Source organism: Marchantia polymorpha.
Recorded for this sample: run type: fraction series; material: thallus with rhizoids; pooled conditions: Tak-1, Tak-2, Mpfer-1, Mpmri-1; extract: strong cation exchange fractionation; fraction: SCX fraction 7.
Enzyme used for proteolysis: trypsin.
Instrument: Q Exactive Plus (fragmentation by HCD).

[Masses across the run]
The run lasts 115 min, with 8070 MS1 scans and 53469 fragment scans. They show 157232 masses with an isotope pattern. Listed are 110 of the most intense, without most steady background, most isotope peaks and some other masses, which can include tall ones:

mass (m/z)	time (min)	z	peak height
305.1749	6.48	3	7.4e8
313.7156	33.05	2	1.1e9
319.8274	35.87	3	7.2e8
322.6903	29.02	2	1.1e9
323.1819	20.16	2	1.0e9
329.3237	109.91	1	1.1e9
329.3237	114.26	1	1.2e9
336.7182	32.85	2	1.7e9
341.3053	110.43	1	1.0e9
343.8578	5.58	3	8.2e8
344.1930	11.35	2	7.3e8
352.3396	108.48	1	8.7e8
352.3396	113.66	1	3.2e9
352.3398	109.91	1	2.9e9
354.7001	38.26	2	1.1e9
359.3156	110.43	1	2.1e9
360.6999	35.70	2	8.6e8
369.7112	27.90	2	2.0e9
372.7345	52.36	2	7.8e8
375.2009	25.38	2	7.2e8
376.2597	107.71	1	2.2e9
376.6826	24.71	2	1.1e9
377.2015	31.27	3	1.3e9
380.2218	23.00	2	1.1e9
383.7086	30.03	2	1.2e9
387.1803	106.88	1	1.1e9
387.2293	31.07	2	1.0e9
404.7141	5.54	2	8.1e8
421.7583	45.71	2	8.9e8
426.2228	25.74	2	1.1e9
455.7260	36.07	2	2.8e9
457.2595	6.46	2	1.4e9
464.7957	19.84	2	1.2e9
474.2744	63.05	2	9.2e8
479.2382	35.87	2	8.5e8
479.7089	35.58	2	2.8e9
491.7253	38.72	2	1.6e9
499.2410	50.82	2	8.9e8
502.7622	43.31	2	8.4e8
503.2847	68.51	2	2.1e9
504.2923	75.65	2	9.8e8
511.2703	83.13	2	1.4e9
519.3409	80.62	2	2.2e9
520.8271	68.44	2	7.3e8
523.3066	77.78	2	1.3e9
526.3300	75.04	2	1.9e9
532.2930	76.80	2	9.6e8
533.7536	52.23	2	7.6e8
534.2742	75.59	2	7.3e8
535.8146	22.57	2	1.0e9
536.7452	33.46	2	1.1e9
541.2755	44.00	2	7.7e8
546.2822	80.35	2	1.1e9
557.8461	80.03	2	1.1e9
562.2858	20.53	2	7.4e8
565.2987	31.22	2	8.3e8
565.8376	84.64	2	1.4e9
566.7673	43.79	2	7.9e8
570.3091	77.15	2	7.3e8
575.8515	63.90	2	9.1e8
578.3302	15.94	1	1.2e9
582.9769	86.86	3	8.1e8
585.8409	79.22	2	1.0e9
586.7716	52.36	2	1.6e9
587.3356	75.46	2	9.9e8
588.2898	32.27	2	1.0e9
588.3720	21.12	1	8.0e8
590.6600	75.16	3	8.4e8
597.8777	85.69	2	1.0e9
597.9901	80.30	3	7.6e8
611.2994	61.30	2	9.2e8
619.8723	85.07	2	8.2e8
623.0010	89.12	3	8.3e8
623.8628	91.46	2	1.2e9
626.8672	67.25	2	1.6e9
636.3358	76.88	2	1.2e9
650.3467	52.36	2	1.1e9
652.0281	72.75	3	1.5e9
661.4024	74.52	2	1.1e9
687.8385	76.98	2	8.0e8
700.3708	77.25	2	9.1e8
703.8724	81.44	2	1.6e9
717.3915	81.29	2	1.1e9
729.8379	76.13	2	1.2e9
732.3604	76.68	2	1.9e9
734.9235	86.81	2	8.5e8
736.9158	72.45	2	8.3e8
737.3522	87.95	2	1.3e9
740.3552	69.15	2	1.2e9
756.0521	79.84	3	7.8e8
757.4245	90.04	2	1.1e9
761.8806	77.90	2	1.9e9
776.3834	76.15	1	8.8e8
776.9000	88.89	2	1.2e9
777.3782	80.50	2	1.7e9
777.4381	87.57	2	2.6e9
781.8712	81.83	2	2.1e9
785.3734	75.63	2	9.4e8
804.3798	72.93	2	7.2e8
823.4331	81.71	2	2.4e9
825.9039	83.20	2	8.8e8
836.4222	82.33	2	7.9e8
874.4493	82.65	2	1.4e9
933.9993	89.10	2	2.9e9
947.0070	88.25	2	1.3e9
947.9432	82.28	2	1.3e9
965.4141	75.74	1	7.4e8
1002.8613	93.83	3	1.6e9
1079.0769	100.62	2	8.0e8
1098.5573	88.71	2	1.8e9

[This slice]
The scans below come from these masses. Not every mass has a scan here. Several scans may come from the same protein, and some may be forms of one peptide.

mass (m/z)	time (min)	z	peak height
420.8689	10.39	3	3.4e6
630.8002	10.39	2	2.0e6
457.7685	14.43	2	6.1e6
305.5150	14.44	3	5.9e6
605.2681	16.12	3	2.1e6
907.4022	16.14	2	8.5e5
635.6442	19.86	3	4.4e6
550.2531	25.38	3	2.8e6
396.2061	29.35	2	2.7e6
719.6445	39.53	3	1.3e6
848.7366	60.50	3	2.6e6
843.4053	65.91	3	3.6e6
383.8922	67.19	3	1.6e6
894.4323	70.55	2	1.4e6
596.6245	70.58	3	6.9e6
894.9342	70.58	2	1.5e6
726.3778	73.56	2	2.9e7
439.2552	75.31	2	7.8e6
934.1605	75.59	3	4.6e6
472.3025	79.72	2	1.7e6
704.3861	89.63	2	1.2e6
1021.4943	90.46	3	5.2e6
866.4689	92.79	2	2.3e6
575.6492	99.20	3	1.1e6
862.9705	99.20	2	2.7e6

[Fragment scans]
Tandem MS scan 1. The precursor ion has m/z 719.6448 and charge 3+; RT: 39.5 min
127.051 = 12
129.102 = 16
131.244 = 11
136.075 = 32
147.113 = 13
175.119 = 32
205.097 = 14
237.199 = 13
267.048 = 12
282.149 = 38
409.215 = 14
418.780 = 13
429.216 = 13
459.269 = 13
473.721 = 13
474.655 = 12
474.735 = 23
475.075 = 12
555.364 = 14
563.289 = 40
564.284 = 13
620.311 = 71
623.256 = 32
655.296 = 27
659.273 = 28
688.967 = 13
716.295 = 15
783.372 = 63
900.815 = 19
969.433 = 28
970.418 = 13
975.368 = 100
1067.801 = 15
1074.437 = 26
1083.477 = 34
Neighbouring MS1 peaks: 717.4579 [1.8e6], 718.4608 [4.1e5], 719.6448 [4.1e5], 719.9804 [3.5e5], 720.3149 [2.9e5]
Interpretation: RGSQDDGSGDVNGEYGPGAYR
Confidence in the match: confident
Source protein: COP1-interacting protein 7 (MARPO_0190s0014, A0A2R6W183)
Assigned peaks:
* 175.119 = y1
* 409.215 = y3
* 563.289 = y5
* 282.149 = y5²⁺
* 620.311 = y6
* 783.372 = y7
* 969.433 = y9
* 1083.477 = y10
* 429.216 = b4
* 659.273 = b6
* 716.295 = b7
* 975.368 = b10
* 1074.437 = b11
* 623.256 = b13²⁺
* 136.075 = Imm-Y

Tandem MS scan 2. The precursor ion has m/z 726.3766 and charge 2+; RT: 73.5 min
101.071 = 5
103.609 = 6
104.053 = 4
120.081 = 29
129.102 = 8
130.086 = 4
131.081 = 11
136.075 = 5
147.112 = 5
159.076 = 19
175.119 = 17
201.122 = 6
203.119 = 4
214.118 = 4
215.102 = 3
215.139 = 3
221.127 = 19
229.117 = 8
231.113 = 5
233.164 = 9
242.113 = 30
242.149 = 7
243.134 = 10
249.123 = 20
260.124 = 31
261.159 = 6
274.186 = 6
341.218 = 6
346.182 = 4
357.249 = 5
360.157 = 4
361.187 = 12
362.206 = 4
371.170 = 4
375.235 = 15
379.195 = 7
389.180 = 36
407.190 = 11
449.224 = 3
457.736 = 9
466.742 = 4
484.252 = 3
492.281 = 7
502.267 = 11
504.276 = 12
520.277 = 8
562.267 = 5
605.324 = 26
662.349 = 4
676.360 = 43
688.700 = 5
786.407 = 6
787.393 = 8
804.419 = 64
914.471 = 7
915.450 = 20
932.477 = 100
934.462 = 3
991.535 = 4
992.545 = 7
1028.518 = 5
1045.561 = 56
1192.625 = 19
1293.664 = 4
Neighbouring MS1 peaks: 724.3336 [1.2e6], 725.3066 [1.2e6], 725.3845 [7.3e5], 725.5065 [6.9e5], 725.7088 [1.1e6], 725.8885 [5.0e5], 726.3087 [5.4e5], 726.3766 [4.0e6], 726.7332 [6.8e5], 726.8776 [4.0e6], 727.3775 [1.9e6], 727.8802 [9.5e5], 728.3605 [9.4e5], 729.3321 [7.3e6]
Interpretation: SATFLQQATETVR
Confidence in the match: confident
Source protein: Uncharacterized protein (Mp_5g09040, A0AAF6BGG7)
Assigned peaks:
* 175.119 = y1
* 274.186 = y2
* 375.235 = y3
* 504.276 = y4
* 605.324 = y5
* 676.360 = y6
* 804.419 = y7
* 932.477 = y8
* 466.742 = y8²⁺
* 1045.561 = y9
* 1192.625 = y10
* 159.076 = b2
* 260.124 = b3
* 407.190 = b4
* 520.277 = b5
* 786.407 = y7-H2O
* 787.393 = y7-NH3
* 914.471 = y8-H2O
* 915.450 = y8-NH3
* 457.736 = y8-H2O²⁺
* 242.113 = b3-H2O
* 389.180 = b4-H2O
* 502.267 = b5-H2O
* 131.081 = a2
* 379.195 = a4
* 492.281 = a5
* 201.122 = TV internal
* 221.127 = TF-CO internal
* 231.113 = TF-H2O internal
* 233.164 = FL-CO internal
* 242.149 = LQ internal
* 249.123 = TF internal
* 261.159 = FL internal
* 362.206 = TFL internal
* 101.071 = Imm-Q
* 120.081 = Imm-F

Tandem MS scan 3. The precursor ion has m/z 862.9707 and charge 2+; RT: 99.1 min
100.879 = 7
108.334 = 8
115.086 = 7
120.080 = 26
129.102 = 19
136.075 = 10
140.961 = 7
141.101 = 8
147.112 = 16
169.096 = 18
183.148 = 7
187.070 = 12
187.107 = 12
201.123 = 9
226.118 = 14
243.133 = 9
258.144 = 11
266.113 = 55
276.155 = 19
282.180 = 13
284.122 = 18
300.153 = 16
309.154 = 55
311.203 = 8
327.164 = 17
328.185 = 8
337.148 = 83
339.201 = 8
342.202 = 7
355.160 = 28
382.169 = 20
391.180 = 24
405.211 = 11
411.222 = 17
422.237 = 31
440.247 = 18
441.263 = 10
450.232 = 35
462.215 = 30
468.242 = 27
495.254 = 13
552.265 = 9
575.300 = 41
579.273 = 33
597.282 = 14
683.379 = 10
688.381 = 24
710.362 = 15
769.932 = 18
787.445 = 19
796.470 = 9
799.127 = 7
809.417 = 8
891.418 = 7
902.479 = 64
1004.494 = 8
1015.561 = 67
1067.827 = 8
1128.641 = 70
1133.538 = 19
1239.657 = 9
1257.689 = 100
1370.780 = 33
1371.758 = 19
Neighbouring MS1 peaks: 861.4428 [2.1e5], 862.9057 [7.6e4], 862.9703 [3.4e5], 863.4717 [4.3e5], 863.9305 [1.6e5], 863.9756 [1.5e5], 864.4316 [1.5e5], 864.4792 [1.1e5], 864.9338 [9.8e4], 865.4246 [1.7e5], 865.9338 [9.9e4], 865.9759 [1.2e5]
Interpretation: EGPALELLDVILADEK
Confidence in the match: confident
Source protein: Caffeoyl-CoA O-methyltransferase (AXG93_3114s1110, A0A176W836)
Assigned peaks:
* 147.112 = y1
* 276.155 = y2
* 391.180 = y3
* 462.215 = y4
* 575.300 = y5
* 688.381 = y6
* 787.445 = y7
* 902.479 = y8
* 1015.561 = y9
* 1128.641 = y10
* 1257.689 = y11
* 1370.780 = y12
* 769.932 = y14²⁺
* 187.070 = b2
* 284.122 = b3
* 355.160 = b4
* 468.242 = b5
* 597.282 = b6
* 710.362 = b7
* 129.102 = y1-H2O
* 258.144 = y2-H2O
* 266.113 = b3-H2O
* 337.148 = b4-H2O
* 450.232 = b5-H2O
* 579.273 = b6-H2O
* 327.164 = a4
* 440.247 = a5
* 141.101 = PA-CO internal
* 169.096 = PA internal
* 226.118 = GPA internal
* 243.133 = LE internal
* 282.180 = PAL internal
* 300.153 = LAD internal
* 328.185 = LDV internal
* 339.201 = GPAL internal
* 342.202 = LLD internal
* 411.222 = PALE internal

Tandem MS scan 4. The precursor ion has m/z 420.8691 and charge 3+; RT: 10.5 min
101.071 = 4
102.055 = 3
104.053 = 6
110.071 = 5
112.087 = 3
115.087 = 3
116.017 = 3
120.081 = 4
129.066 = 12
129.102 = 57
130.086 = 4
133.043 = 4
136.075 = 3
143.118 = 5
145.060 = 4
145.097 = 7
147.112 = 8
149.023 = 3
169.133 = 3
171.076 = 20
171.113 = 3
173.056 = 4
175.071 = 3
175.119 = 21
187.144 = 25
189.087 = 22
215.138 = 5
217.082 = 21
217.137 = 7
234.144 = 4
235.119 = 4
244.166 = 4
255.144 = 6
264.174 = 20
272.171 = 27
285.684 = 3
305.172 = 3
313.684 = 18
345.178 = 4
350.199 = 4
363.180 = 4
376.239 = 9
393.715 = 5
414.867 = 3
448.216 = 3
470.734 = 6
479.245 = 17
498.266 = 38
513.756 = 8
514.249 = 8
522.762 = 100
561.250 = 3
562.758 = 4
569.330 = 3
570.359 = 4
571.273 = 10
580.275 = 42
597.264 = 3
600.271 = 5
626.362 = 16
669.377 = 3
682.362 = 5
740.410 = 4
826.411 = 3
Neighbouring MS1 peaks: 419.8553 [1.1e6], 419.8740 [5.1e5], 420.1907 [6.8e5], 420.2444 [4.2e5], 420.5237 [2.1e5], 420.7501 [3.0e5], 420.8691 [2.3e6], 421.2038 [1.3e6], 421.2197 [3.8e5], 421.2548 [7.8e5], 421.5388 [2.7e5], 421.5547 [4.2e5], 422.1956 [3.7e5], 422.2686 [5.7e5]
Interpretation: TDSNGSGDRVPR
Confidence in the match: confident
Source protein: COP1-interacting protein 7 (MARPO_0190s0014, A0A2R6W183)
Assigned peaks:
* 175.119 = y1
* 272.171 = y2
* 264.174 = y4²⁺
* 350.199 = y6²⁺
* 393.715 = y7²⁺
* 479.245 = y9²⁺
* 522.762 = y10²⁺
* 580.275 = y11²⁺
* 217.082 = b2
* 255.144 = y2-NH3
* 682.362 = y6-NH3
* 826.411 = y8-NH3
* 470.734 = y9-NH3²⁺
* 513.756 = y10-H2O²⁺
* 514.249 = y10-NH3²⁺
* 571.273 = y11-H2O²⁺
* 189.087 = a2
* 414.867 = parent-H2O³⁺
* 145.060 = GS internal
* 173.056 = GD internal
* 112.087 = Imm-R-NH3

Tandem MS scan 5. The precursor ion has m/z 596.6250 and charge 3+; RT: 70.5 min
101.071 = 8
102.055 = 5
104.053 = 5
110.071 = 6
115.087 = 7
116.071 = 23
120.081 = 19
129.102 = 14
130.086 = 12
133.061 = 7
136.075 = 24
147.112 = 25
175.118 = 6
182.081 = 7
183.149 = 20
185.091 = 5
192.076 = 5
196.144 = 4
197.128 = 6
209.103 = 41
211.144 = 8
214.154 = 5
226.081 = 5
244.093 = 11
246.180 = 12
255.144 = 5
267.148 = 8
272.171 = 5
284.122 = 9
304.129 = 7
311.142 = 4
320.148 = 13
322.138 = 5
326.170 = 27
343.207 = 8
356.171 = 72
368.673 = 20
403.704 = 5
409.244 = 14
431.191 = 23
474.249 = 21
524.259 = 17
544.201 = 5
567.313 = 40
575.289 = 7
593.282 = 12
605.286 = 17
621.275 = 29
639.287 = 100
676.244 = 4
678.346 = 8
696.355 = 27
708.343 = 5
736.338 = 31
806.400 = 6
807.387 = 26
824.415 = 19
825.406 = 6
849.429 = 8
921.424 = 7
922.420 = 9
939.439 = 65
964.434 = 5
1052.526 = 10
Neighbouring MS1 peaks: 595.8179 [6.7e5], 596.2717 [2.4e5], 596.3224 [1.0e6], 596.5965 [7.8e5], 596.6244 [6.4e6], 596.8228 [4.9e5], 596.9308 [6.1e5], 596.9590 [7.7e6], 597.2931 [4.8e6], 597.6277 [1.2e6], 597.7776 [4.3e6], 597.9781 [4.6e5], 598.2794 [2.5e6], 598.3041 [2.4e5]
Interpretation: AHFPADPLDQEGTYVK
Confidence in the match: confident
Source protein: COP1-interacting protein 7 (MARPO_0190s0014, A0A2R6W183)
Assigned peaks:
* 147.112 = y1
* 246.180 = y2
* 409.244 = y3
* 567.313 = y5
* 696.355 = y6
* 824.415 = y7
* 939.439 = y8
* 1052.526 = y9
* 575.289 = y10²⁺
* 209.103 = b2
* 356.171 = b3
* 524.259 = b5
* 639.287 = b6
* 320.148 = b6²⁺
* 736.338 = b7
* 368.673 = b7²⁺
* 849.429 = b8
* 129.102 = y1-H2O
* 130.086 = y1-NH3
* 678.346 = y6-H2O
* 806.400 = y7-H2O
* 807.387 = y7-NH3
* 403.704 = y7-H2O²⁺
* 921.424 = y8-H2O
* 922.420 = y8-NH3
* 708.343 = y13-NH3²⁺
* 621.275 = b6-H2O
* 311.142 = b6-H2O²⁺
* 183.149 = PL-CO internal
* 211.144 = PL internal
* 244.093 = DQ internal
* 284.122 = PAD internal
* 304.129 = GTY-H2O internal
* 322.138 = GTY internal
* 326.170 = DPL internal
* 431.191 = FPAD internal
* 101.071 = Imm-Q
* 102.055 = Imm-E
* 110.071 = Imm-H
* 120.081 = Imm-F
* 136.075 = Imm-Y

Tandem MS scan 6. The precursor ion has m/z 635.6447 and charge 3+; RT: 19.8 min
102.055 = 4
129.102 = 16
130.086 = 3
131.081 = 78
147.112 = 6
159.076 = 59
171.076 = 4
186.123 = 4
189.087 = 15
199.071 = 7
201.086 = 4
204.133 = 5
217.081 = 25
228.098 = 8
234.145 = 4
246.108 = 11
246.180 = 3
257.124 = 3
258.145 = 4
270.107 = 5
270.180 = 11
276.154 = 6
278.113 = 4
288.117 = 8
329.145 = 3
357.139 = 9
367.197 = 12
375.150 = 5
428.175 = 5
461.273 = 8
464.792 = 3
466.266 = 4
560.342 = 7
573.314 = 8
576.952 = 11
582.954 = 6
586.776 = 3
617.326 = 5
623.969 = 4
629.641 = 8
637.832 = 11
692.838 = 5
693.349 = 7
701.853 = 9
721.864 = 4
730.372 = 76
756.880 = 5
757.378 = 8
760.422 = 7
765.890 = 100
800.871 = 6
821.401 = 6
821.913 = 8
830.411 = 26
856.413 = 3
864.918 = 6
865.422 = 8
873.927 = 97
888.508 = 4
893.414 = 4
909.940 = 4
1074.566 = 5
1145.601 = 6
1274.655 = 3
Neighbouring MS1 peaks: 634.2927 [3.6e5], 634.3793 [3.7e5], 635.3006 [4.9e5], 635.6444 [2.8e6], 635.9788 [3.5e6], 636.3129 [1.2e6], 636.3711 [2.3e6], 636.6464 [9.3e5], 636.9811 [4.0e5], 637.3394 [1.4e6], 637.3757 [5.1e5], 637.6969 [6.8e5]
Interpretation: SASEAGQEAGEKAEVGKEK
Confidence in the match: confident
Source protein: Uncharacterized protein (Mp_5g09040, A0AAF6BGG7)
Assigned peaks:
* 147.112 = y1
* 276.154 = y2
* 461.273 = y4
* 560.342 = y5
* 760.422 = y7
* 888.508 = y8
* 573.314 = y11²⁺
* 1274.655 = y12
* 637.832 = y12²⁺
* 730.372 = y14²⁺
* 765.890 = y15²⁺
* 830.411 = y16²⁺
* 873.927 = y17²⁺
* 582.954 = y17³⁺
* 159.076 = b2
* 246.108 = b3
* 375.150 = b4
* 129.102 = y1-H2O
* 130.086 = y1-NH3
* 258.145 = y2-H2O
* 693.349 = y13-NH3²⁺
* 721.864 = y14-NH3²⁺
* 756.880 = y15-H2O²⁺
* 757.378 = y15-NH3²⁺
* 821.401 = y16-H2O²⁺
* 864.918 = y17-H2O²⁺
* 865.422 = y17-NH3²⁺
* 228.098 = b3-H2O
* 357.139 = b4-H2O
* 428.175 = b5-H2O
* 131.081 = a2
* 629.641 = parent-H2O³⁺
* 186.123 = GK internal
* 189.087 = SE-CO internal
* 199.071 = SE-H2O internal
* 201.086 = EA internal
* 217.081 = SE internal
* 257.124 = AGQ internal
* 270.107 = ASE-H2O internal
* 288.117 = ASE internal
* 329.145 = QEA internal
* 102.055 = Imm-E

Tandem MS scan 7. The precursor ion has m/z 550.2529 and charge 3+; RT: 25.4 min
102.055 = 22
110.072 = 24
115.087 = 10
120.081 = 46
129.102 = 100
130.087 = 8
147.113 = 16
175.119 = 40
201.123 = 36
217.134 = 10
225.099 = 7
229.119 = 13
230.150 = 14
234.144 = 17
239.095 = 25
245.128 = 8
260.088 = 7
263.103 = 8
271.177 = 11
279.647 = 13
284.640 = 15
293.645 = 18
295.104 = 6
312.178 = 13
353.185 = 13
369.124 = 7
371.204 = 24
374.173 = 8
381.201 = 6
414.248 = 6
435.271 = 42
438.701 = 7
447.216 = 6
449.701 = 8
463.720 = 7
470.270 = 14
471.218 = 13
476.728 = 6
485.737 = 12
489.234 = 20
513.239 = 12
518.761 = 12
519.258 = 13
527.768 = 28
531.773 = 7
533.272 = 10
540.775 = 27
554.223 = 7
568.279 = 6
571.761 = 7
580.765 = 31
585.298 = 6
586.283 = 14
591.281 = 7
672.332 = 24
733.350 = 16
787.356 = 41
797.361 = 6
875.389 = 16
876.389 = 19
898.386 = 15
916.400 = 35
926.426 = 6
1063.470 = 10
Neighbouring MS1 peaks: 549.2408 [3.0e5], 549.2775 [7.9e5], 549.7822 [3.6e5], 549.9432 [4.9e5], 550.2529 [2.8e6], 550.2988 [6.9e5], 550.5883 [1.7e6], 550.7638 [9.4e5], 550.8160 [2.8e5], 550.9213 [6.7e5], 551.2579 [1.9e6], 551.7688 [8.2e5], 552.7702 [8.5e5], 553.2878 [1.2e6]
Interpretation: TKDGSPFEDSDVHSK
Confidence in the match: confident
Source protein: COP1-interacting protein 7 (MARPO_0190s0014, A0A2R6W183)
Assigned peaks:
* 147.113 = y1
* 234.144 = y2
* 371.204 = y3
* 470.270 = y4
* 585.298 = y5
* 672.332 = y6
* 787.356 = y7
* 916.400 = y8
* 1063.470 = y9
* 580.765 = y10²⁺
* 230.150 = b2
* 489.234 = b5
* 586.283 = b6
* 293.645 = b6²⁺
* 733.350 = b7
* 129.102 = y1-H2O
* 130.087 = y1-NH3
* 898.386 = y8-H2O
* 449.701 = y8-H2O²⁺
* 571.761 = y10-H2O²⁺
* 471.218 = b5-H2O
* 284.640 = b6-H2O²⁺
* 217.134 = PF-CO internal
* 225.099 = HS internal
* 245.128 = PF internal
* 260.088 = DGS internal
* 374.173 = PFE internal
* 102.055 = Imm-E
* 110.072 = Imm-H
* 120.081 = Imm-F

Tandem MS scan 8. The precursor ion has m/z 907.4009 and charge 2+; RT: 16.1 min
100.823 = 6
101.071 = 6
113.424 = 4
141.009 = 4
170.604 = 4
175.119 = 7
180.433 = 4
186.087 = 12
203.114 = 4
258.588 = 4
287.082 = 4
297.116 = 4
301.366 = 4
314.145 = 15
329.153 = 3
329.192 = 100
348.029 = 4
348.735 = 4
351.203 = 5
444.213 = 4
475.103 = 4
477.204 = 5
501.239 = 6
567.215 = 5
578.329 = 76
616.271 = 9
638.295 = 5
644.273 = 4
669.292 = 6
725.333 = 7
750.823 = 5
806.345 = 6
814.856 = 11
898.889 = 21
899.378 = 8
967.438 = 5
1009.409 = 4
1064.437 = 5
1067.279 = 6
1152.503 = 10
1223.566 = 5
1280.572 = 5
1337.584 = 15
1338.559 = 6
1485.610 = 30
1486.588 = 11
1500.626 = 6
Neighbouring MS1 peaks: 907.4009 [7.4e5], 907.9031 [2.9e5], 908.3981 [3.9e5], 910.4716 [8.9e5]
Interpretation: GQQYGGAANNQSHGDPGR
Confidence in the match: confident
Source protein: COP1-interacting protein 7 (MARPO_0190s0014, A0A2R6W183)
Assigned peaks:
* 175.119 = y1
* 329.192 = y3
* 444.213 = y4
* 501.239 = y5
* 638.295 = y6
* 725.333 = y7
* 967.438 = y9
* 1152.503 = y11
* 1223.566 = y12
* 1280.572 = y13
* 1337.584 = y14
* 669.292 = y14²⁺
* 750.823 = y15²⁺
* 814.856 = y16²⁺
* 186.087 = b2
* 314.145 = b3
* 477.204 = b4
* 1485.610 = b15
* 1064.437 = y10-NH3
* 806.345 = y16-NH3²⁺
* 297.116 = b3-NH3
* 644.273 = b7-H2O
* 898.889 = parent-NH3²⁺
* 101.071 = Imm-Q

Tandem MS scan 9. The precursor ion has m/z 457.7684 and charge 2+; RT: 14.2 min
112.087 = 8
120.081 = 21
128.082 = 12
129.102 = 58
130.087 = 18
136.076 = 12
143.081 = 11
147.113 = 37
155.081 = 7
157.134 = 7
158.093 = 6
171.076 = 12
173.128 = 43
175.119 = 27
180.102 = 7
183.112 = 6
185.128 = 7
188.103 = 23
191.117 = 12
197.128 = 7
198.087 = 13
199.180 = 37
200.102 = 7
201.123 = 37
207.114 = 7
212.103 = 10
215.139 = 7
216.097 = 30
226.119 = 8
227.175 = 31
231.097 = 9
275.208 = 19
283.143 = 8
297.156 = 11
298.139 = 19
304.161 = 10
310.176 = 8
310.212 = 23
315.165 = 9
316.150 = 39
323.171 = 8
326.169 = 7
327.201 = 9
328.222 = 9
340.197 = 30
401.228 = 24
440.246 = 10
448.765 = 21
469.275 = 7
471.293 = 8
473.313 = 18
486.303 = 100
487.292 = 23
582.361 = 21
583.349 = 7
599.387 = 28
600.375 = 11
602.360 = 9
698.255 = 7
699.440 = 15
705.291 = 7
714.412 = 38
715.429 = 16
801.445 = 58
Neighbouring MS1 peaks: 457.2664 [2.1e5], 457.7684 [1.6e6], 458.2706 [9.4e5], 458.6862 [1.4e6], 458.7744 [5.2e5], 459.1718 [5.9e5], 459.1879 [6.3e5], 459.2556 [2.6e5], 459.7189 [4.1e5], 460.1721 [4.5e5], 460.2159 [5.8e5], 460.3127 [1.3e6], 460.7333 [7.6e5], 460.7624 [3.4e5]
Interpretation: LSDIPNKK
Confidence in the match: confident
Source protein: COP1-interacting protein 7 (MARPO_0190s0014, A0A2R6W183)
Assigned peaks:
* 147.113 = y1
* 275.208 = y2
* 486.303 = y4
* 599.387 = y5
* 714.412 = y6
* 801.445 = y7
* 401.228 = y7²⁺
* 201.123 = b2
* 316.150 = b3
* 129.102 = y1-H2O
* 130.087 = y1-NH3
* 469.275 = y4-NH3
* 582.361 = y5-NH3
* 183.112 = b2-H2O
* 298.139 = b3-H2O
* 173.128 = a2
* 448.765 = parent-H2O²⁺
* 212.103 = PN internal
* 326.169 = DIP internal
* 340.197 = PNK internal

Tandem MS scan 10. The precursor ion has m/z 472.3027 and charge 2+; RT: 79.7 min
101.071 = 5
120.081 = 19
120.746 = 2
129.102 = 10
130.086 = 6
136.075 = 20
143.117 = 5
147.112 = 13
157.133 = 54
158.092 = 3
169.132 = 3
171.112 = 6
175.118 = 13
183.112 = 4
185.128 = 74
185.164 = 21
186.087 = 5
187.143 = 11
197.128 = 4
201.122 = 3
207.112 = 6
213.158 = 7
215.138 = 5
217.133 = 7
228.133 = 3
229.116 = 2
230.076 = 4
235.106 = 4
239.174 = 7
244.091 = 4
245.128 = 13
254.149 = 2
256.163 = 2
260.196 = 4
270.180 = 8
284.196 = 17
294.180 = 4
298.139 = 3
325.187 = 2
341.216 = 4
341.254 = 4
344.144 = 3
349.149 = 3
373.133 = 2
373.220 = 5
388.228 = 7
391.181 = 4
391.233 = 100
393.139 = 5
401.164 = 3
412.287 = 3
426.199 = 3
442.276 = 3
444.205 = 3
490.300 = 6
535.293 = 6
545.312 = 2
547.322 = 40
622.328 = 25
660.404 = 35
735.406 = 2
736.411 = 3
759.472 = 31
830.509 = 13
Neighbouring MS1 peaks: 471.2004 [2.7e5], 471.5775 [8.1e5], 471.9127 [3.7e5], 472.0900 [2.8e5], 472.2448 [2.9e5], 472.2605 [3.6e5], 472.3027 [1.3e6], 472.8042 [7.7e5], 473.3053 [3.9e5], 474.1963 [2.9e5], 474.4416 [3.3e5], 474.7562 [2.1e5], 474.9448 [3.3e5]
Interpretation: LAVIGVPFK
Confidence in the match: confident
Source protein: Alpha-carbonic anhydrase domain-containing protein (AXG93_4031s1380, A0A176WG23)
Assigned peaks:
* 147.112 = y1
* 294.180 = y2
* 391.233 = y3
* 490.300 = y4
* 547.322 = y5
* 660.404 = y6
* 759.472 = y7
* 830.509 = y8
* 185.128 = b2
* 284.196 = b3
* 129.102 = y1-H2O
* 130.086 = y1-NH3
* 373.220 = y3-H2O
* 157.133 = a2
* 143.117 = AV-CO internal
* 169.132 = VP-CO internal
* 171.112 = AV internal
* 185.164 = VI-CO internal
* 197.128 = VP internal
* 213.158 = VI internal
* 217.133 = PF-CO internal
* 245.128 = PF internal
* 254.149 = GVP internal
* 270.180 = VIG internal
* 341.216 = AVIG internal
* 120.081 = Imm-F

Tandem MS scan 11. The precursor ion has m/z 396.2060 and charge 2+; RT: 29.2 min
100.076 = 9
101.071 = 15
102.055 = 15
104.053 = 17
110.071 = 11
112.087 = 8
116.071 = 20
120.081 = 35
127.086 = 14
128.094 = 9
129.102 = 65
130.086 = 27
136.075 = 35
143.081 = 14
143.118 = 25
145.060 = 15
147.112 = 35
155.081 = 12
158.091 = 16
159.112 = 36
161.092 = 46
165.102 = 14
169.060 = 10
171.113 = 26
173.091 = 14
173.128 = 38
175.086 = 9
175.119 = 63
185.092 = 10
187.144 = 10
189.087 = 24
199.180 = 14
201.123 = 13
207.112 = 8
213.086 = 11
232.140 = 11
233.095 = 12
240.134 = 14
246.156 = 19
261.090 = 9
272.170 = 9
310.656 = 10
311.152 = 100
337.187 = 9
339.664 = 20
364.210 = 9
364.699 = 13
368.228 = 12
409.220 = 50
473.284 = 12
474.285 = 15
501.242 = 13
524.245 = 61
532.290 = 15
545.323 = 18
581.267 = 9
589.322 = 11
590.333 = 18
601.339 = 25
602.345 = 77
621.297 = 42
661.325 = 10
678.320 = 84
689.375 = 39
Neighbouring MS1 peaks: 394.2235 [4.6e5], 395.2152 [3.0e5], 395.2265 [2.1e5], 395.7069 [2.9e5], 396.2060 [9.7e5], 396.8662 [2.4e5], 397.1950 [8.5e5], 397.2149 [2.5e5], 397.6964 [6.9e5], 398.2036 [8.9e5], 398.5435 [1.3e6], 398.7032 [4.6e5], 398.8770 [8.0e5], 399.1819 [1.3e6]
Interpretation: LGPDYAR
Confidence in the match: confident
Source protein: Alpha-carbonic anhydrase domain-containing protein (AXG93_4031s1380, A0A176WG23)
Assigned peaks:
* 175.119 = y1
* 246.156 = y2
* 409.220 = y3
* 524.245 = y4
* 621.297 = y5
* 311.152 = y5²⁺
* 678.320 = y6
* 339.664 = y6²⁺
* 171.113 = b2
* 158.091 = y1-NH3
* 143.118 = a2
* 112.087 = Imm-R-NH3
* 136.075 = Imm-Y

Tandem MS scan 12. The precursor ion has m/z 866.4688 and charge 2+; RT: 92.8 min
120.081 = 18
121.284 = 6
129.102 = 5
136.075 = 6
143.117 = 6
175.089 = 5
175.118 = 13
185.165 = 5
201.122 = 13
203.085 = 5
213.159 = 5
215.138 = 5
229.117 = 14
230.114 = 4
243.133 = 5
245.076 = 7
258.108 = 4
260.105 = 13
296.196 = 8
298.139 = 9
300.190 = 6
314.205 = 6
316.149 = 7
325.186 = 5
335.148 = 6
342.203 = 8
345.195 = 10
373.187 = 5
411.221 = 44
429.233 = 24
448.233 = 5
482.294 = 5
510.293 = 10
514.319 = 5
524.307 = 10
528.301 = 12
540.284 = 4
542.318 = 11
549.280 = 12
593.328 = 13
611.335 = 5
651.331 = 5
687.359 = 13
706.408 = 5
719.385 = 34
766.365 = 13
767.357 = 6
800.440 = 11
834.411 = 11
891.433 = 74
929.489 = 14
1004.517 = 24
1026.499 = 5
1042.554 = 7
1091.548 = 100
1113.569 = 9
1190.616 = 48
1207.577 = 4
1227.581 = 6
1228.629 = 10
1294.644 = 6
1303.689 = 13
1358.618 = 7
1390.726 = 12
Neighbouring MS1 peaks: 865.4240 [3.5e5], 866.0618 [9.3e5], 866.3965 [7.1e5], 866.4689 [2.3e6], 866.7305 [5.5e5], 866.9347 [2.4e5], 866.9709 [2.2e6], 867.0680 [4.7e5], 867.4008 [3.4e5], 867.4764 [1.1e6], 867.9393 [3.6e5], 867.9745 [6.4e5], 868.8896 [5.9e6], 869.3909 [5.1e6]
Interpretation: IDLSLVSIGDGITLC(+57.02)R
Confidence in the match: confident
Source protein: Caffeoyl-CoA O-methyltransferase (AXG93_3114s1110, A0A176W836)
Assigned peaks:
* 175.118 = y1
* 335.148 = y2
* 448.233 = y3
* 549.280 = y4
* 719.385 = y6
* 834.411 = y7
* 891.433 = y8
* 1004.517 = y9
* 1091.548 = y10
* 1190.616 = y11
* 1303.689 = y12
* 1390.726 = y13
* 229.117 = b2
* 342.203 = b3
* 429.233 = b4
* 542.318 = b5
* 687.359 = y13-NH3²⁺
* 411.221 = b4-H2O
* 524.307 = b5-H2O
* 201.122 = a2
* 314.205 = a3
* 514.319 = a5
* 185.165 = LV-CO internal
* 213.159 = LV internal
* 215.138 = IT internal
* 298.139 = DLS-H2O internal
* 300.190 = SLV internal
* 316.149 = DLS internal

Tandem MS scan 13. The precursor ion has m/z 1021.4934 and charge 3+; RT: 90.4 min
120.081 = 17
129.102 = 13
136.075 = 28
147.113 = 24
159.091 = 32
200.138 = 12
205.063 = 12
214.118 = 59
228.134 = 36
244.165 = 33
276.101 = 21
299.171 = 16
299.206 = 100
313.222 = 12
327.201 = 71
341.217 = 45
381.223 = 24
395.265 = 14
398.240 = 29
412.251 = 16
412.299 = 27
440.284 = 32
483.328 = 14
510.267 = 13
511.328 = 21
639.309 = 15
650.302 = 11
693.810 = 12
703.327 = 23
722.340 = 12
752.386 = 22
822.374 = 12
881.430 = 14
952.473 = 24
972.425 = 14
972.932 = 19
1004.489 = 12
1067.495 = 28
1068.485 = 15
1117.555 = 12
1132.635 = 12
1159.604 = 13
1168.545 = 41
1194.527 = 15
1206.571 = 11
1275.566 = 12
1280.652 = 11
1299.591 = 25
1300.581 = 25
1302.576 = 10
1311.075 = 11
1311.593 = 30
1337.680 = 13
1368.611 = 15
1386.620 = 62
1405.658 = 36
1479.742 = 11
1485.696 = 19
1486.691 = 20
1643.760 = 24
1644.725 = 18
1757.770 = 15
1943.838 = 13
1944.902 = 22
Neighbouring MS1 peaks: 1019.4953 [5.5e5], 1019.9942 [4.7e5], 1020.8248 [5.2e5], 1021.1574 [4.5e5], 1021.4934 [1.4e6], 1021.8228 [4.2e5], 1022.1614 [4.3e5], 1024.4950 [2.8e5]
Interpretation: VGGLIAYDNTLWNGTVSMTDAELEEHPK with an M+2 precursor
Confidence in the match: fairly confident
Competing matches: VGGLIAYDNTLWN(+0.98)GTVSMTDAELEEHPK with an M+1 precursor - doubtful
Deamidation and a 13C precursor both add about 1 Da.
Source protein: Caffeoyl-CoA O-methyltransferase (AXG93_3114s1110, A0A176W836)
Assigned peaks (first sequence):
* 147.113 = y1
* 244.165 = y2
* 381.223 = y3
* 510.267 = y4
* 639.309 = y5
* 752.386 = y6
* 881.430 = y7
* 952.473 = y8
* 1067.495 = y9
* 1168.545 = y10
* 1299.591 = y11
* 650.302 = y11²⁺
* 1386.620 = y12
* 693.810 = y12²⁺
* 1485.696 = y13
* 1643.760 = y15
* 822.374 = y15²⁺
* 1757.770 = y16
* 972.425 = y17²⁺
* 1275.566 = y22²⁺
* 1311.075 = y23²⁺
* 214.118 = b3
* 327.201 = b4
* 440.284 = b5
* 511.328 = b6
* 1004.489 = b10
* 1368.611 = y12-H2O
* 1302.576 = y23-NH3²⁺
* 129.102 = a2
* 299.206 = a4
* 483.328 = a6
* 228.134 = GGL internal
* 341.217 = GGLI internal
* 136.075 = Imm-Y
* 159.091 = Imm-W
* 972.932 = y17²⁺+i
* 1486.691 = y13+i

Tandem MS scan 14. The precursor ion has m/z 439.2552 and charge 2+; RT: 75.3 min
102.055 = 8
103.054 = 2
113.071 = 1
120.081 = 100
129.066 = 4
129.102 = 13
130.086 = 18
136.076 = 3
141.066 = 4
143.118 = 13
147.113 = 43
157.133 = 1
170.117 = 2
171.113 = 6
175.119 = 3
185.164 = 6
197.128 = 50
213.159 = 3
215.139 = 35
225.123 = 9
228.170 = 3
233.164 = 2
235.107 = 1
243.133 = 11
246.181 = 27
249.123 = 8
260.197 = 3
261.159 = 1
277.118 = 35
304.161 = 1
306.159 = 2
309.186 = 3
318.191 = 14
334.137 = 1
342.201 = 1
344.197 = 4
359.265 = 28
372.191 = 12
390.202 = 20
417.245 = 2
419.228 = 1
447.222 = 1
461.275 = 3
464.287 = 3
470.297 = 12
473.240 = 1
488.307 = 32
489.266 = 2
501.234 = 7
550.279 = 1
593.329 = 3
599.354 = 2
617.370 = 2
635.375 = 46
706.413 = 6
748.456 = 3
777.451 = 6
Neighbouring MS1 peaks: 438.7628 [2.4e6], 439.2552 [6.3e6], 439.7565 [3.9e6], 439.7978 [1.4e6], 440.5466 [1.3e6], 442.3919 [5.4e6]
Interpretation: ELFELVK
Confidence in the match: confident
Source protein: Uncharacterized protein (Mp_4g18450, A0AAF6BB96)
Assigned peaks:
* 147.113 = y1
* 246.181 = y2
* 359.265 = y3
* 488.307 = y4
* 635.375 = y5
* 318.191 = y5²⁺
* 748.456 = y6
* 243.133 = b2
* 390.202 = b3
* 129.102 = y1-H2O
* 130.086 = y1-NH3
* 228.170 = y2-H2O
* 470.297 = y4-H2O
* 617.370 = y5-H2O
* 309.186 = y5-H2O²⁺
* 225.123 = b2-H2O
* 372.191 = b3-H2O
* 501.234 = b4-H2O
* 102.055 = a1
* 215.139 = a2
* 185.164 = LV-CO internal
* 213.159 = LV internal
* 233.164 = LF-CO internal
* 249.123 = FE-CO internal
* 261.159 = LF internal
* 277.118 = FE internal
* 342.201 = ELV internal
* 120.081 = Imm-F
Likely also present: VALEGFLK (2+), giving b2 171.113, y2 260.197, y4 464.287, y5 593.329, y6 706.413, y7 777.451

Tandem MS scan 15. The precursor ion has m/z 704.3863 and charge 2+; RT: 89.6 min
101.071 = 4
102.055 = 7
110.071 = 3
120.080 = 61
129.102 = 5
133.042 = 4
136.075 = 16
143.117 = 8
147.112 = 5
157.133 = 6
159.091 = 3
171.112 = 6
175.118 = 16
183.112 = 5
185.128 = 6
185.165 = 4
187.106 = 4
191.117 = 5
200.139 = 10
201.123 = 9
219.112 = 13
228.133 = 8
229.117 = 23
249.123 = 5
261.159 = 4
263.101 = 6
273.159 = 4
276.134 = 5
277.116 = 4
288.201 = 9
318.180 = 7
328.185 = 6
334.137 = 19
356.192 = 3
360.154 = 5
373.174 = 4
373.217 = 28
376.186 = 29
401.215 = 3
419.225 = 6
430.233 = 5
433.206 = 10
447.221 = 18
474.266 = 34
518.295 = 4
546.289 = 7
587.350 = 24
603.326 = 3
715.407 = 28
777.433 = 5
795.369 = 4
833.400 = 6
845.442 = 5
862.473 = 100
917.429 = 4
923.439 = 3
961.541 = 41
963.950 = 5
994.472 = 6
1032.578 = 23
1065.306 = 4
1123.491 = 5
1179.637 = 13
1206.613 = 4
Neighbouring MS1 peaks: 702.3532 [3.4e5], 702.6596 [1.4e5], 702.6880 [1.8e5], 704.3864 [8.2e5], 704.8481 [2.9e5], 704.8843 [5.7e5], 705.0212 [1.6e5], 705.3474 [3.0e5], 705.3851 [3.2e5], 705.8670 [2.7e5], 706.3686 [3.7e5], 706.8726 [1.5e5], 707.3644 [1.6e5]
Interpretation: LDFAVFQLTPTR
Confidence in the match: confident
Source protein: COP1-interacting protein 7 (MARPO_0190s0014, A0A2R6W183)
Assigned peaks:
* 175.118 = y1
* 373.217 = y3
* 474.266 = y4
* 587.350 = y5
* 715.407 = y6
* 862.473 = y7
* 961.541 = y8
* 1032.578 = y9
* 1179.637 = y10
* 229.117 = b2
* 376.186 = b3
* 447.221 = b4
* 546.289 = b5
* 356.192 = y3-NH3
* 845.442 = y7-NH3
* 201.123 = a2
* 419.225 = a4
* 518.295 = a5
* 143.117 = AV-CO internal
* 171.112 = AV internal
* 191.117 = FA-CO internal
* 219.112 = FA internal
* 263.101 = DF internal
* 276.134 = FQ internal
* 318.180 = FAV internal
* 334.137 = DFA internal
* 433.206 = DFAV internal
* 101.071 = Imm-Q
* 120.080 = Imm-F

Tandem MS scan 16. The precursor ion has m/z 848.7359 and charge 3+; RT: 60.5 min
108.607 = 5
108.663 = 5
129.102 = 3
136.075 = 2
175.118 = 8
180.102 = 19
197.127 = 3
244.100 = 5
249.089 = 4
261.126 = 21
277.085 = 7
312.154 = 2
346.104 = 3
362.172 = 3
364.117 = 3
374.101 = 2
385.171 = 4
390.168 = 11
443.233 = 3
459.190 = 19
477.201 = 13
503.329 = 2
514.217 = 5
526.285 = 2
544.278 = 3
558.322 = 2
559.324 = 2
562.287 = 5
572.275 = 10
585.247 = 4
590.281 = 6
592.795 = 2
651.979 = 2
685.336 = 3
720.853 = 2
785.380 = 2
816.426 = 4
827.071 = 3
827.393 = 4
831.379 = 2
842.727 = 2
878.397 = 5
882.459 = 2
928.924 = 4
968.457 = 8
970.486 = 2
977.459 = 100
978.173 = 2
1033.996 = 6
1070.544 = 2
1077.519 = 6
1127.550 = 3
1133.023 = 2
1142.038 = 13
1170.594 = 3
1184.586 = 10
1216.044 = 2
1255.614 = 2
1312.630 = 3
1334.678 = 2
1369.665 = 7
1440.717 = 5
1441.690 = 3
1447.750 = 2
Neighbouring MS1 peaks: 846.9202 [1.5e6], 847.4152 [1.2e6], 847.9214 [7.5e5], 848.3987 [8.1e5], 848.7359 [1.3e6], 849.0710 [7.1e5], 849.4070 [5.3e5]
Interpretation: IM(+15.99)ESIPTGEEAGGAGGTSSYESLKR with an M+1 precursor
Confidence in the match: confident
Source protein: Uncharacterized protein (Mp_4g18450, A0AAF6BB96)
Assigned peaks:
* 175.118 = y1
* 503.329 = y4
* 882.459 = y7
* 1070.544 = y9
* 1127.550 = y10
* 1184.586 = y11
* 592.795 = y11²⁺
* 1255.614 = y12
* 1312.630 = y13
* 1369.665 = y14
* 685.336 = y14²⁺
* 1440.717 = y15
* 720.853 = y15²⁺
* 785.380 = y16²⁺
* 878.397 = y18²⁺
* 928.924 = y19²⁺
* 977.459 = y20²⁺
* 1033.996 = y21²⁺
* 1077.519 = y22²⁺
* 1142.038 = y23²⁺
* 261.126 = b2
* 390.168 = b3
* 477.201 = b4
* 590.281 = b5
* 968.457 = y20-H2O²⁺
* 1133.023 = y23-H2O²⁺
* 197.127 = b2-CH4SO
* 459.190 = b4-H2O
* 526.285 = b5-CH4SO
* 572.275 = b5-H2O
* 827.393 = b8-H2O
* 362.172 = a3
* 562.287 = a5
* 827.071 = parent-CH4SO³⁺
* 842.727 = parent-NH3³⁺
* 249.089 = M(+15.99)E-CO internal
* 277.085 = M(+15.99)E internal
* 346.104 = M(+15.99)ES-H2O internal
* 364.117 = M(+15.99)ES internal
* 385.171 = PTGE internal
* 585.247 = PTGEEA internal
* 136.075 = Imm-Y

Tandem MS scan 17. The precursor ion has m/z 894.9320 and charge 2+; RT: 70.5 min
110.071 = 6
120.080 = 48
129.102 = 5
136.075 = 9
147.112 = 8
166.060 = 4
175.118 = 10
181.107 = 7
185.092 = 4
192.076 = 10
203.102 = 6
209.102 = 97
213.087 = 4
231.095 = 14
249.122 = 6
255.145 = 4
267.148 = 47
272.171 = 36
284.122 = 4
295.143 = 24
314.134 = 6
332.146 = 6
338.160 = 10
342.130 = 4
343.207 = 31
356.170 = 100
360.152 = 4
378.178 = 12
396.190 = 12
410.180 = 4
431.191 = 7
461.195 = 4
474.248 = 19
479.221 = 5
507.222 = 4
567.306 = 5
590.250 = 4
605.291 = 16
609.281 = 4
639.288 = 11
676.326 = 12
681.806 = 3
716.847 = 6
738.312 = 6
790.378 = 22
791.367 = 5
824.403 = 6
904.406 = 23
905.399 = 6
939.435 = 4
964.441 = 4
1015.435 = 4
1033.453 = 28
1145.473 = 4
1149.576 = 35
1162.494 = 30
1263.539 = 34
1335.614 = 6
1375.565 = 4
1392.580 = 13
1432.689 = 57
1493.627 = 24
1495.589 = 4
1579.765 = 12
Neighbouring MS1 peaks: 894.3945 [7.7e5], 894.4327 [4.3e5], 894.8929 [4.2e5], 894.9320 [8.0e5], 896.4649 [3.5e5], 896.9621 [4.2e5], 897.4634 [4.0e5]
Interpretation: AHFPADPLDQEGTYVK with an M+1 precursor
Confidence in the match: leaning
Source protein: COP1-interacting protein 7 (MARPO_0190s0014, A0A2R6W183), if the peptide is right
Assigned peaks:
* 147.112 = y1
* 567.306 = y5
* 824.403 = y7
* 939.435 = y8
* 1149.576 = y10
* 1432.689 = y13
* 716.847 = y13²⁺
* 1579.765 = y14
* 790.378 = y14²⁺
* 209.102 = b2
* 356.170 = b3
* 639.288 = b6
* 964.441 = b9
* 129.102 = y1-H2O
* 338.160 = b3-H2O
* 681.806 = b13-NH3²⁺
* 181.107 = a2
* 185.092 = DP-CO internal
* 213.087 = DP internal
* 284.122 = PAD internal
* 431.191 = FPAD internal
* 609.281 = PADPLD internal
* 110.071 = Imm-H
* 120.080 = Imm-F
* 136.075 = Imm-Y

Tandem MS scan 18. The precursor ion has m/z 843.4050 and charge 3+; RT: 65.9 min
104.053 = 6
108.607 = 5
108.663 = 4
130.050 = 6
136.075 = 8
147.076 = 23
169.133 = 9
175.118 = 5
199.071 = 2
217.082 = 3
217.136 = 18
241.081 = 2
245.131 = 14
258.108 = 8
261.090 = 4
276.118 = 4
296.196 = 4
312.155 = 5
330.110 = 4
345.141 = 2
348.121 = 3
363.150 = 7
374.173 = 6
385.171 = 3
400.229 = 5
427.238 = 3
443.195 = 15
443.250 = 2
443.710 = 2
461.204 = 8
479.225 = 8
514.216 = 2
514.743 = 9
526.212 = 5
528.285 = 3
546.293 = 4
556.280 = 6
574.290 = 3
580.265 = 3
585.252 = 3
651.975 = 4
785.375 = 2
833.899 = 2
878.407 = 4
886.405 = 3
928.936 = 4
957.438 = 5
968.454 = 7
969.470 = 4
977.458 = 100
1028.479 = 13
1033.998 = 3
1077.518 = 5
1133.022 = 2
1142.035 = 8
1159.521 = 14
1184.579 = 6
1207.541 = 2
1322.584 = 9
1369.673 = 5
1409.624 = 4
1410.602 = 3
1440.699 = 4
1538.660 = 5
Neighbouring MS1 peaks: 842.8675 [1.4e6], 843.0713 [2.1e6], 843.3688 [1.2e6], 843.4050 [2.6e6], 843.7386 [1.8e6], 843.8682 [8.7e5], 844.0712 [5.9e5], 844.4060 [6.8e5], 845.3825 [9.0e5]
Interpretation: IMESIPTGEEAGGAGGTSSYESLKR with an M+1 precursor
Confidence in the match: confident
Source protein: Uncharacterized protein (Mp_4g18450, A0AAF6BB96)
Assigned peaks:
* 175.118 = y1
* 1184.579 = y11
* 1369.673 = y14
* 1440.699 = y15
* 785.375 = y16²⁺
* 878.407 = y18²⁺
* 928.936 = y19²⁺
* 977.458 = y20²⁺
* 1033.998 = y21²⁺
* 1077.518 = y22²⁺
* 1142.035 = y23²⁺
* 245.131 = b2
* 374.173 = b3
* 461.204 = b4
* 574.290 = b5
* 968.454 = y20-H2O²⁺
* 1133.022 = y23-H2O²⁺
* 443.195 = b4-H2O
* 556.280 = b5-H2O
* 217.136 = a2
* 546.293 = a5
* 199.071 = ES-H2O internal
* 217.082 = ES internal
* 258.108 = EAG internal
* 261.090 = ME internal
* 276.118 = TSS internal
* 330.110 = MES-H2O internal
* 348.121 = MES internal
* 385.171 = PTGE internal
* 585.252 = PTGEEA internal
* 104.053 = Imm-M
* 136.075 = Imm-Y

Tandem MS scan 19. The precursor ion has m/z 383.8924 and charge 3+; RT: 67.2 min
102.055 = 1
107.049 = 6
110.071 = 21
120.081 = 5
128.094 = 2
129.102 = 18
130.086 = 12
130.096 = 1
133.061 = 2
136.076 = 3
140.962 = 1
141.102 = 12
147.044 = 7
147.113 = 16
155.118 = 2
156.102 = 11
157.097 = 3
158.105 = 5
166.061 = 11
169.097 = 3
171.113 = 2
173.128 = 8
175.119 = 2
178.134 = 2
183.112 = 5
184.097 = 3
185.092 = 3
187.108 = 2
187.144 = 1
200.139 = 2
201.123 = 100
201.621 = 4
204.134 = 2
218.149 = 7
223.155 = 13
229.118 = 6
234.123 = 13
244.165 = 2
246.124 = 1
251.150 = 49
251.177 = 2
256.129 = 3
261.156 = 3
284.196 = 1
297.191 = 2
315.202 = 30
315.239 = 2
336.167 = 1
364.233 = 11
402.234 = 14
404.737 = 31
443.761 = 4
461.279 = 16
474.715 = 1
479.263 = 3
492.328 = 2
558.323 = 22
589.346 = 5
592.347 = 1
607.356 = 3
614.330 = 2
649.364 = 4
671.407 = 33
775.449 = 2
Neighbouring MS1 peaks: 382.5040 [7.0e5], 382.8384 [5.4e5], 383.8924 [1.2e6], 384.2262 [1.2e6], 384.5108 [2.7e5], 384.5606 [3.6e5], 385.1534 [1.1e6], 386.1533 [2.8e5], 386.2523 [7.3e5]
Interpretation: DILHLGVSPAK
Confidence in the match: confident
Source protein: Uncharacterized protein (Mp_4g18450, A0AAF6BB96)
Assigned peaks:
* 147.113 = y1
* 218.149 = y2
* 315.202 = y3
* 158.105 = y3²⁺
* 402.234 = y4
* 201.621 = y4²⁺
* 558.323 = y6
* 671.407 = y7
* 404.737 = y8²⁺
* 461.279 = y9²⁺
* 229.118 = b2
* 479.263 = b4
* 592.347 = b5
* 649.364 = b6
* 129.102 = y1-H2O
* 130.086 = y1-NH3
* 200.139 = y2-H2O
* 297.191 = y3-H2O
* 201.123 = a2
* 141.102 = PA-CO internal
* 157.097 = GV internal
* 169.097 = PA internal
* 171.113 = LG internal
* 185.092 = SP internal
* 187.108 = VS internal
* 223.155 = LH-CO internal
* 251.150 = LH internal
* 256.129 = SPA internal
* 364.233 = ILH internal
* 110.071 = Imm-H

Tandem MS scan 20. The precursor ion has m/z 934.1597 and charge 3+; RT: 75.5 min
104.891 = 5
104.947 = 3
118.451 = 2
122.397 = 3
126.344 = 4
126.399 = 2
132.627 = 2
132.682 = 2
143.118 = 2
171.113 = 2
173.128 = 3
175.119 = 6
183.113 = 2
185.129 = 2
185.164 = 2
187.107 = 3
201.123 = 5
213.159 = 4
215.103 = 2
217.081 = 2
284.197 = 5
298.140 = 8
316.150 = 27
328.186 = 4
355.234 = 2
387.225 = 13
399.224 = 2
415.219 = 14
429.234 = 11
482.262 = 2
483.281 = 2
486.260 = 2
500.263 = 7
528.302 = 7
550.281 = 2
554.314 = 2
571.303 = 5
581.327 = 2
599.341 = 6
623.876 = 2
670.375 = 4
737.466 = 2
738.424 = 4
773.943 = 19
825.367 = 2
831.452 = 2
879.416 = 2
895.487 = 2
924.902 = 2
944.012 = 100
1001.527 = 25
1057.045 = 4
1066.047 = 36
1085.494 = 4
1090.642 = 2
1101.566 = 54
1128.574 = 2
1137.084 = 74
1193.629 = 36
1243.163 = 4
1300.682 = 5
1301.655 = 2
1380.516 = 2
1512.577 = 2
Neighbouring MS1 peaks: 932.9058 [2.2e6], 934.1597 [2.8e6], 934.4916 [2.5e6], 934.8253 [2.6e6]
Interpretation: VTDVLAAEDPQDATQRPANAPGPVVIR
Confidence in the match: confident
Source protein: COP1-interacting protein 7 (MARPO_0190s0014, A0A2R6W183)
Assigned peaks:
* 175.119 = y1
* 737.466 = y7
* 1090.642 = y11
* 623.876 = y12²⁺
* 738.424 = y14²⁺
* 773.943 = y15²⁺
* 831.452 = y16²⁺
* 895.487 = y17²⁺
* 944.012 = y18²⁺
* 1001.527 = y19²⁺
* 1066.047 = y20²⁺
* 1101.566 = y21²⁺
* 1137.084 = y22²⁺
* 1193.629 = y23²⁺
* 1243.163 = y24²⁺
* 1300.682 = y25²⁺
* 201.123 = b2
* 316.150 = b3
* 415.219 = b4
* 528.302 = b5
* 599.341 = b6
* 670.375 = b7
* 1057.045 = y20-H2O²⁺
* 1128.574 = y22-NH3²⁺
* 183.113 = b2-H2O
* 298.140 = b3-H2O
* 581.327 = b6-H2O
* 173.128 = a2
* 387.225 = a4
* 185.129 = LA internal
* 185.164 = VL-CO internal
* 187.107 = DV-CO internal
* 213.159 = VL internal
* 215.103 = DV internal
* 217.081 = TD internal
* 284.197 = VLA internal
* 328.186 = DVL internal
* 355.234 = VLAA internal
* 399.224 = DVLA internal
* 429.234 = TDVL internal

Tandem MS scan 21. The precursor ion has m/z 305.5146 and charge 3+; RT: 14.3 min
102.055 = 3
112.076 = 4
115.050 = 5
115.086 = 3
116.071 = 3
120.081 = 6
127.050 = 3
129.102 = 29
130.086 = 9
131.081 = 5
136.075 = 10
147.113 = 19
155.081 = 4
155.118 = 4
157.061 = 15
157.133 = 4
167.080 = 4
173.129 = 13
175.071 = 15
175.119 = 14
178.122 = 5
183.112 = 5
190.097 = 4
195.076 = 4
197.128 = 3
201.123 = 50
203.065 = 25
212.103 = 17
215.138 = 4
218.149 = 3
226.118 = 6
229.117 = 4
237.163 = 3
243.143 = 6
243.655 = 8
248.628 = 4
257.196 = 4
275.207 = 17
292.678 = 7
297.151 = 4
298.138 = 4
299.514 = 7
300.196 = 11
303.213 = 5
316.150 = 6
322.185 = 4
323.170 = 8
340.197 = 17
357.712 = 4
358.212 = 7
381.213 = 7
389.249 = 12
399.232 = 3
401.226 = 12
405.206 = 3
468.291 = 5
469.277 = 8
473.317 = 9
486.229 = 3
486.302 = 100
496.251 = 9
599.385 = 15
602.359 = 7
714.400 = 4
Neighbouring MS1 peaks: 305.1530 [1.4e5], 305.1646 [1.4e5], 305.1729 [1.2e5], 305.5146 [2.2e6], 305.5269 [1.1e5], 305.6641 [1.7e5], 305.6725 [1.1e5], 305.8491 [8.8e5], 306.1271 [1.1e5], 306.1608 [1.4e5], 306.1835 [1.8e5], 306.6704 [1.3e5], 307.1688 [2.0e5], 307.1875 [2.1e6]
Same neutral mass as scan 9, in a different charge state and at about the same time. Recurring here: scan 9's b2, b3, y1, y2, y4, y5 and y7²⁺.
Interpretation: LSDIPNKK
Confidence in the match: confident
Source protein: COP1-interacting protein 7 (MARPO_0190s0014, A0A2R6W183)
Assigned peaks:
* 147.113 = y1
* 275.207 = y2
* 389.249 = y3
* 486.302 = y4
* 243.655 = y4²⁺
* 599.385 = y5
* 300.196 = y5²⁺
* 357.712 = y6²⁺
* 401.226 = y7²⁺
* 201.123 = b2
* 316.150 = b3
* 129.102 = y1-H2O
* 130.086 = y1-NH3
* 257.196 = y2-H2O
* 468.291 = y4-H2O
* 469.277 = y4-NH3
* 183.112 = b2-H2O
* 298.138 = b3-H2O
* 173.129 = a2
* 299.514 = parent-H2O³⁺
* 175.071 = SD-CO internal
* 203.065 = SD internal
* 212.103 = PN internal
* 229.117 = DI internal
* 243.143 = NK internal
* 340.197 = PNK internal

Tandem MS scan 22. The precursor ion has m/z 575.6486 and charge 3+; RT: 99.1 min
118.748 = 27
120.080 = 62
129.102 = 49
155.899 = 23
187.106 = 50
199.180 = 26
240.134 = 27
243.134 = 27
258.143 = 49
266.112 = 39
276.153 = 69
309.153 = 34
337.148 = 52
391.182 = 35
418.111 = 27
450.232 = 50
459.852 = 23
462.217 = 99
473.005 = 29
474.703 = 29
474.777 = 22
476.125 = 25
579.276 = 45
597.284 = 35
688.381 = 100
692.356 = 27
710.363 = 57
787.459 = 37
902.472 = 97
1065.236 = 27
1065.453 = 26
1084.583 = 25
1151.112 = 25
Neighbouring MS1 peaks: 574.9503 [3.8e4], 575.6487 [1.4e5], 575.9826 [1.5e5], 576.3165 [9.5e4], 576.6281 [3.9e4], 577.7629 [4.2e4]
The same neutral mass as scan 3, in a different charge state and at about the same time. Recurring here: scan 3's b6, b7, y2, y3, y4, y6, y7 and y8.
Interpretation: EGPALELLDVILADEK
Confidence in the match: confident
Source protein: Caffeoyl-CoA O-methyltransferase (AXG93_3114s1110, A0A176W836)
Assigned peaks:
* 276.153 = y2
* 391.182 = y3
* 462.217 = y4
* 688.381 = y6
* 787.459 = y7
* 902.472 = y8
* 597.284 = b6
* 710.363 = b7
* 129.102 = y1-H2O
* 258.143 = y2-H2O
* 266.112 = b3-H2O
* 337.148 = b4-H2O
* 450.232 = b5-H2O
* 579.276 = b6-H2O
* 692.356 = b7-H2O
* 243.134 = LE internal

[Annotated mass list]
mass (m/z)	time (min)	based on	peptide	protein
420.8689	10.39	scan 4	TDSNGSGDRVPR	COP1-interacting protein 7 (A0A2R6W183)
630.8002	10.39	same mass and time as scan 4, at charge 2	TDSNGSGDRVPR	COP1-interacting protein 7 (A0A2R6W183)
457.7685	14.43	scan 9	LSDIPNKK	COP1-interacting protein 7 (A0A2R6W183)
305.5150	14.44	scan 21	LSDIPNKK	COP1-interacting protein 7 (A0A2R6W183)
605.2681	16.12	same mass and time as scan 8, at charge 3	GQQYGGAANNQSHGDPGR	COP1-interacting protein 7 (A0A2R6W183)
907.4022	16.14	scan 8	GQQYGGAANNQSHGDPGR	COP1-interacting protein 7 (A0A2R6W183)
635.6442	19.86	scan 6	SASEAGQEAGEKAEVGKEK	Uncharacterized protein (A0AAF6BGG7)
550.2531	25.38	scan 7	TKDGSPFEDSDVHSK	COP1-interacting protein 7 (A0A2R6W183)
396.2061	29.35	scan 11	LGPDYAR	Alpha-carbonic anhydrase domain-containing protein (A0A176WG23)
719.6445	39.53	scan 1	RGSQDDGSGDVNGEYGPGAYR	COP1-interacting protein 7 (A0A2R6W183)
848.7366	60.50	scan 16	IM(+15.99)ESIPTGEEAGGAGGTSSYESLKR with an M+1 precursor	Uncharacterized protein (A0AAF6BB96)
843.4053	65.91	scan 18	IMESIPTGEEAGGAGGTSSYESLKR with an M+1 precursor	Uncharacterized protein (A0AAF6BB96)
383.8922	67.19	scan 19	DILHLGVSPAK	Uncharacterized protein (A0AAF6BB96)
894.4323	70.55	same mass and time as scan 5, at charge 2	AHFPADPLDQEGTYVK	COP1-interacting protein 7 (A0A2R6W183)
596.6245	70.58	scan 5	AHFPADPLDQEGTYVK	COP1-interacting protein 7 (A0A2R6W183)
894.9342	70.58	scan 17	AHFPADPLDQEGTYVK with an M+1 precursor (uncertain)	COP1-interacting protein 7 (A0A2R6W183), if the peptide is right
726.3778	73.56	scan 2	SATFLQQATETVR	Uncharacterized protein (A0AAF6BGG7)
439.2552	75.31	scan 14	ELFELVK	Uncharacterized protein (A0AAF6BB96)
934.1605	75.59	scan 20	VTDVLAAEDPQDATQRPANAPGPVVIR	COP1-interacting protein 7 (A0A2R6W183)
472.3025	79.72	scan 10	LAVIGVPFK	Alpha-carbonic anhydrase domain-containing protein (A0A176WG23)
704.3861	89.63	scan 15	LDFAVFQLTPTR	COP1-interacting protein 7 (A0A2R6W183)
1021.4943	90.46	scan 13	VGGLIAYDNTLWNGTVSMTDAELEEHPK with an M+2 precursor	Caffeoyl-CoA O-methyltransferase (A0A176W836)
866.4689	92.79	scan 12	IDLSLVSIGDGITLC(+57.02)R	Caffeoyl-CoA O-methyltransferase (A0A176W836)
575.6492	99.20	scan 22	EGPALELLDVILADEK	Caffeoyl-CoA O-methyltransferase (A0A176W836)
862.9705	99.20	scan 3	EGPALELLDVILADEK	Caffeoyl-CoA O-methyltransferase (A0A176W836)

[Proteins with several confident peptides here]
- Scans 1, 4, 5, 7, 8, 9, 15, 20 and 21: 8 peptides of COP1-interacting protein 7 (MARPO_0190s0014, A0A2R6W183). These scans cover residues 25-36, 339-359, 549-566, 827-841, 958-973, 1537-1563, 1824-1831 and 1868-1879 of its 1897 residues. Scan 17 may belong here too.
- Scans 2 and 6: 2 peptides of Uncharacterized protein (Mp_5g09040, A0AAF6BGG7). These scans cover residues 143-174 of its 186 residues.
- Scans 3, 12, 13 and 22: 3 peptides of Caffeoyl-CoA O-methyltransferase (AXG93_3114s1110, A0A176W836). These scans cover residues 179-194, 224-251 and 273-288 of its 291 residues.
- Scans 10 and 11: 2 peptides of Alpha-carbonic anhydrase domain-containing protein (AXG93_4031s1380, A0A176WG23). These scans cover residues 303-311 and 352-358 of its 422 residues.
- Scans 14, 16, 18 and 19: 3 peptides of Uncharacterized protein (Mp_4g18450, A0AAF6BB96). These scans cover residues 94-118, 205-211 and 245-255 of its 633 residues.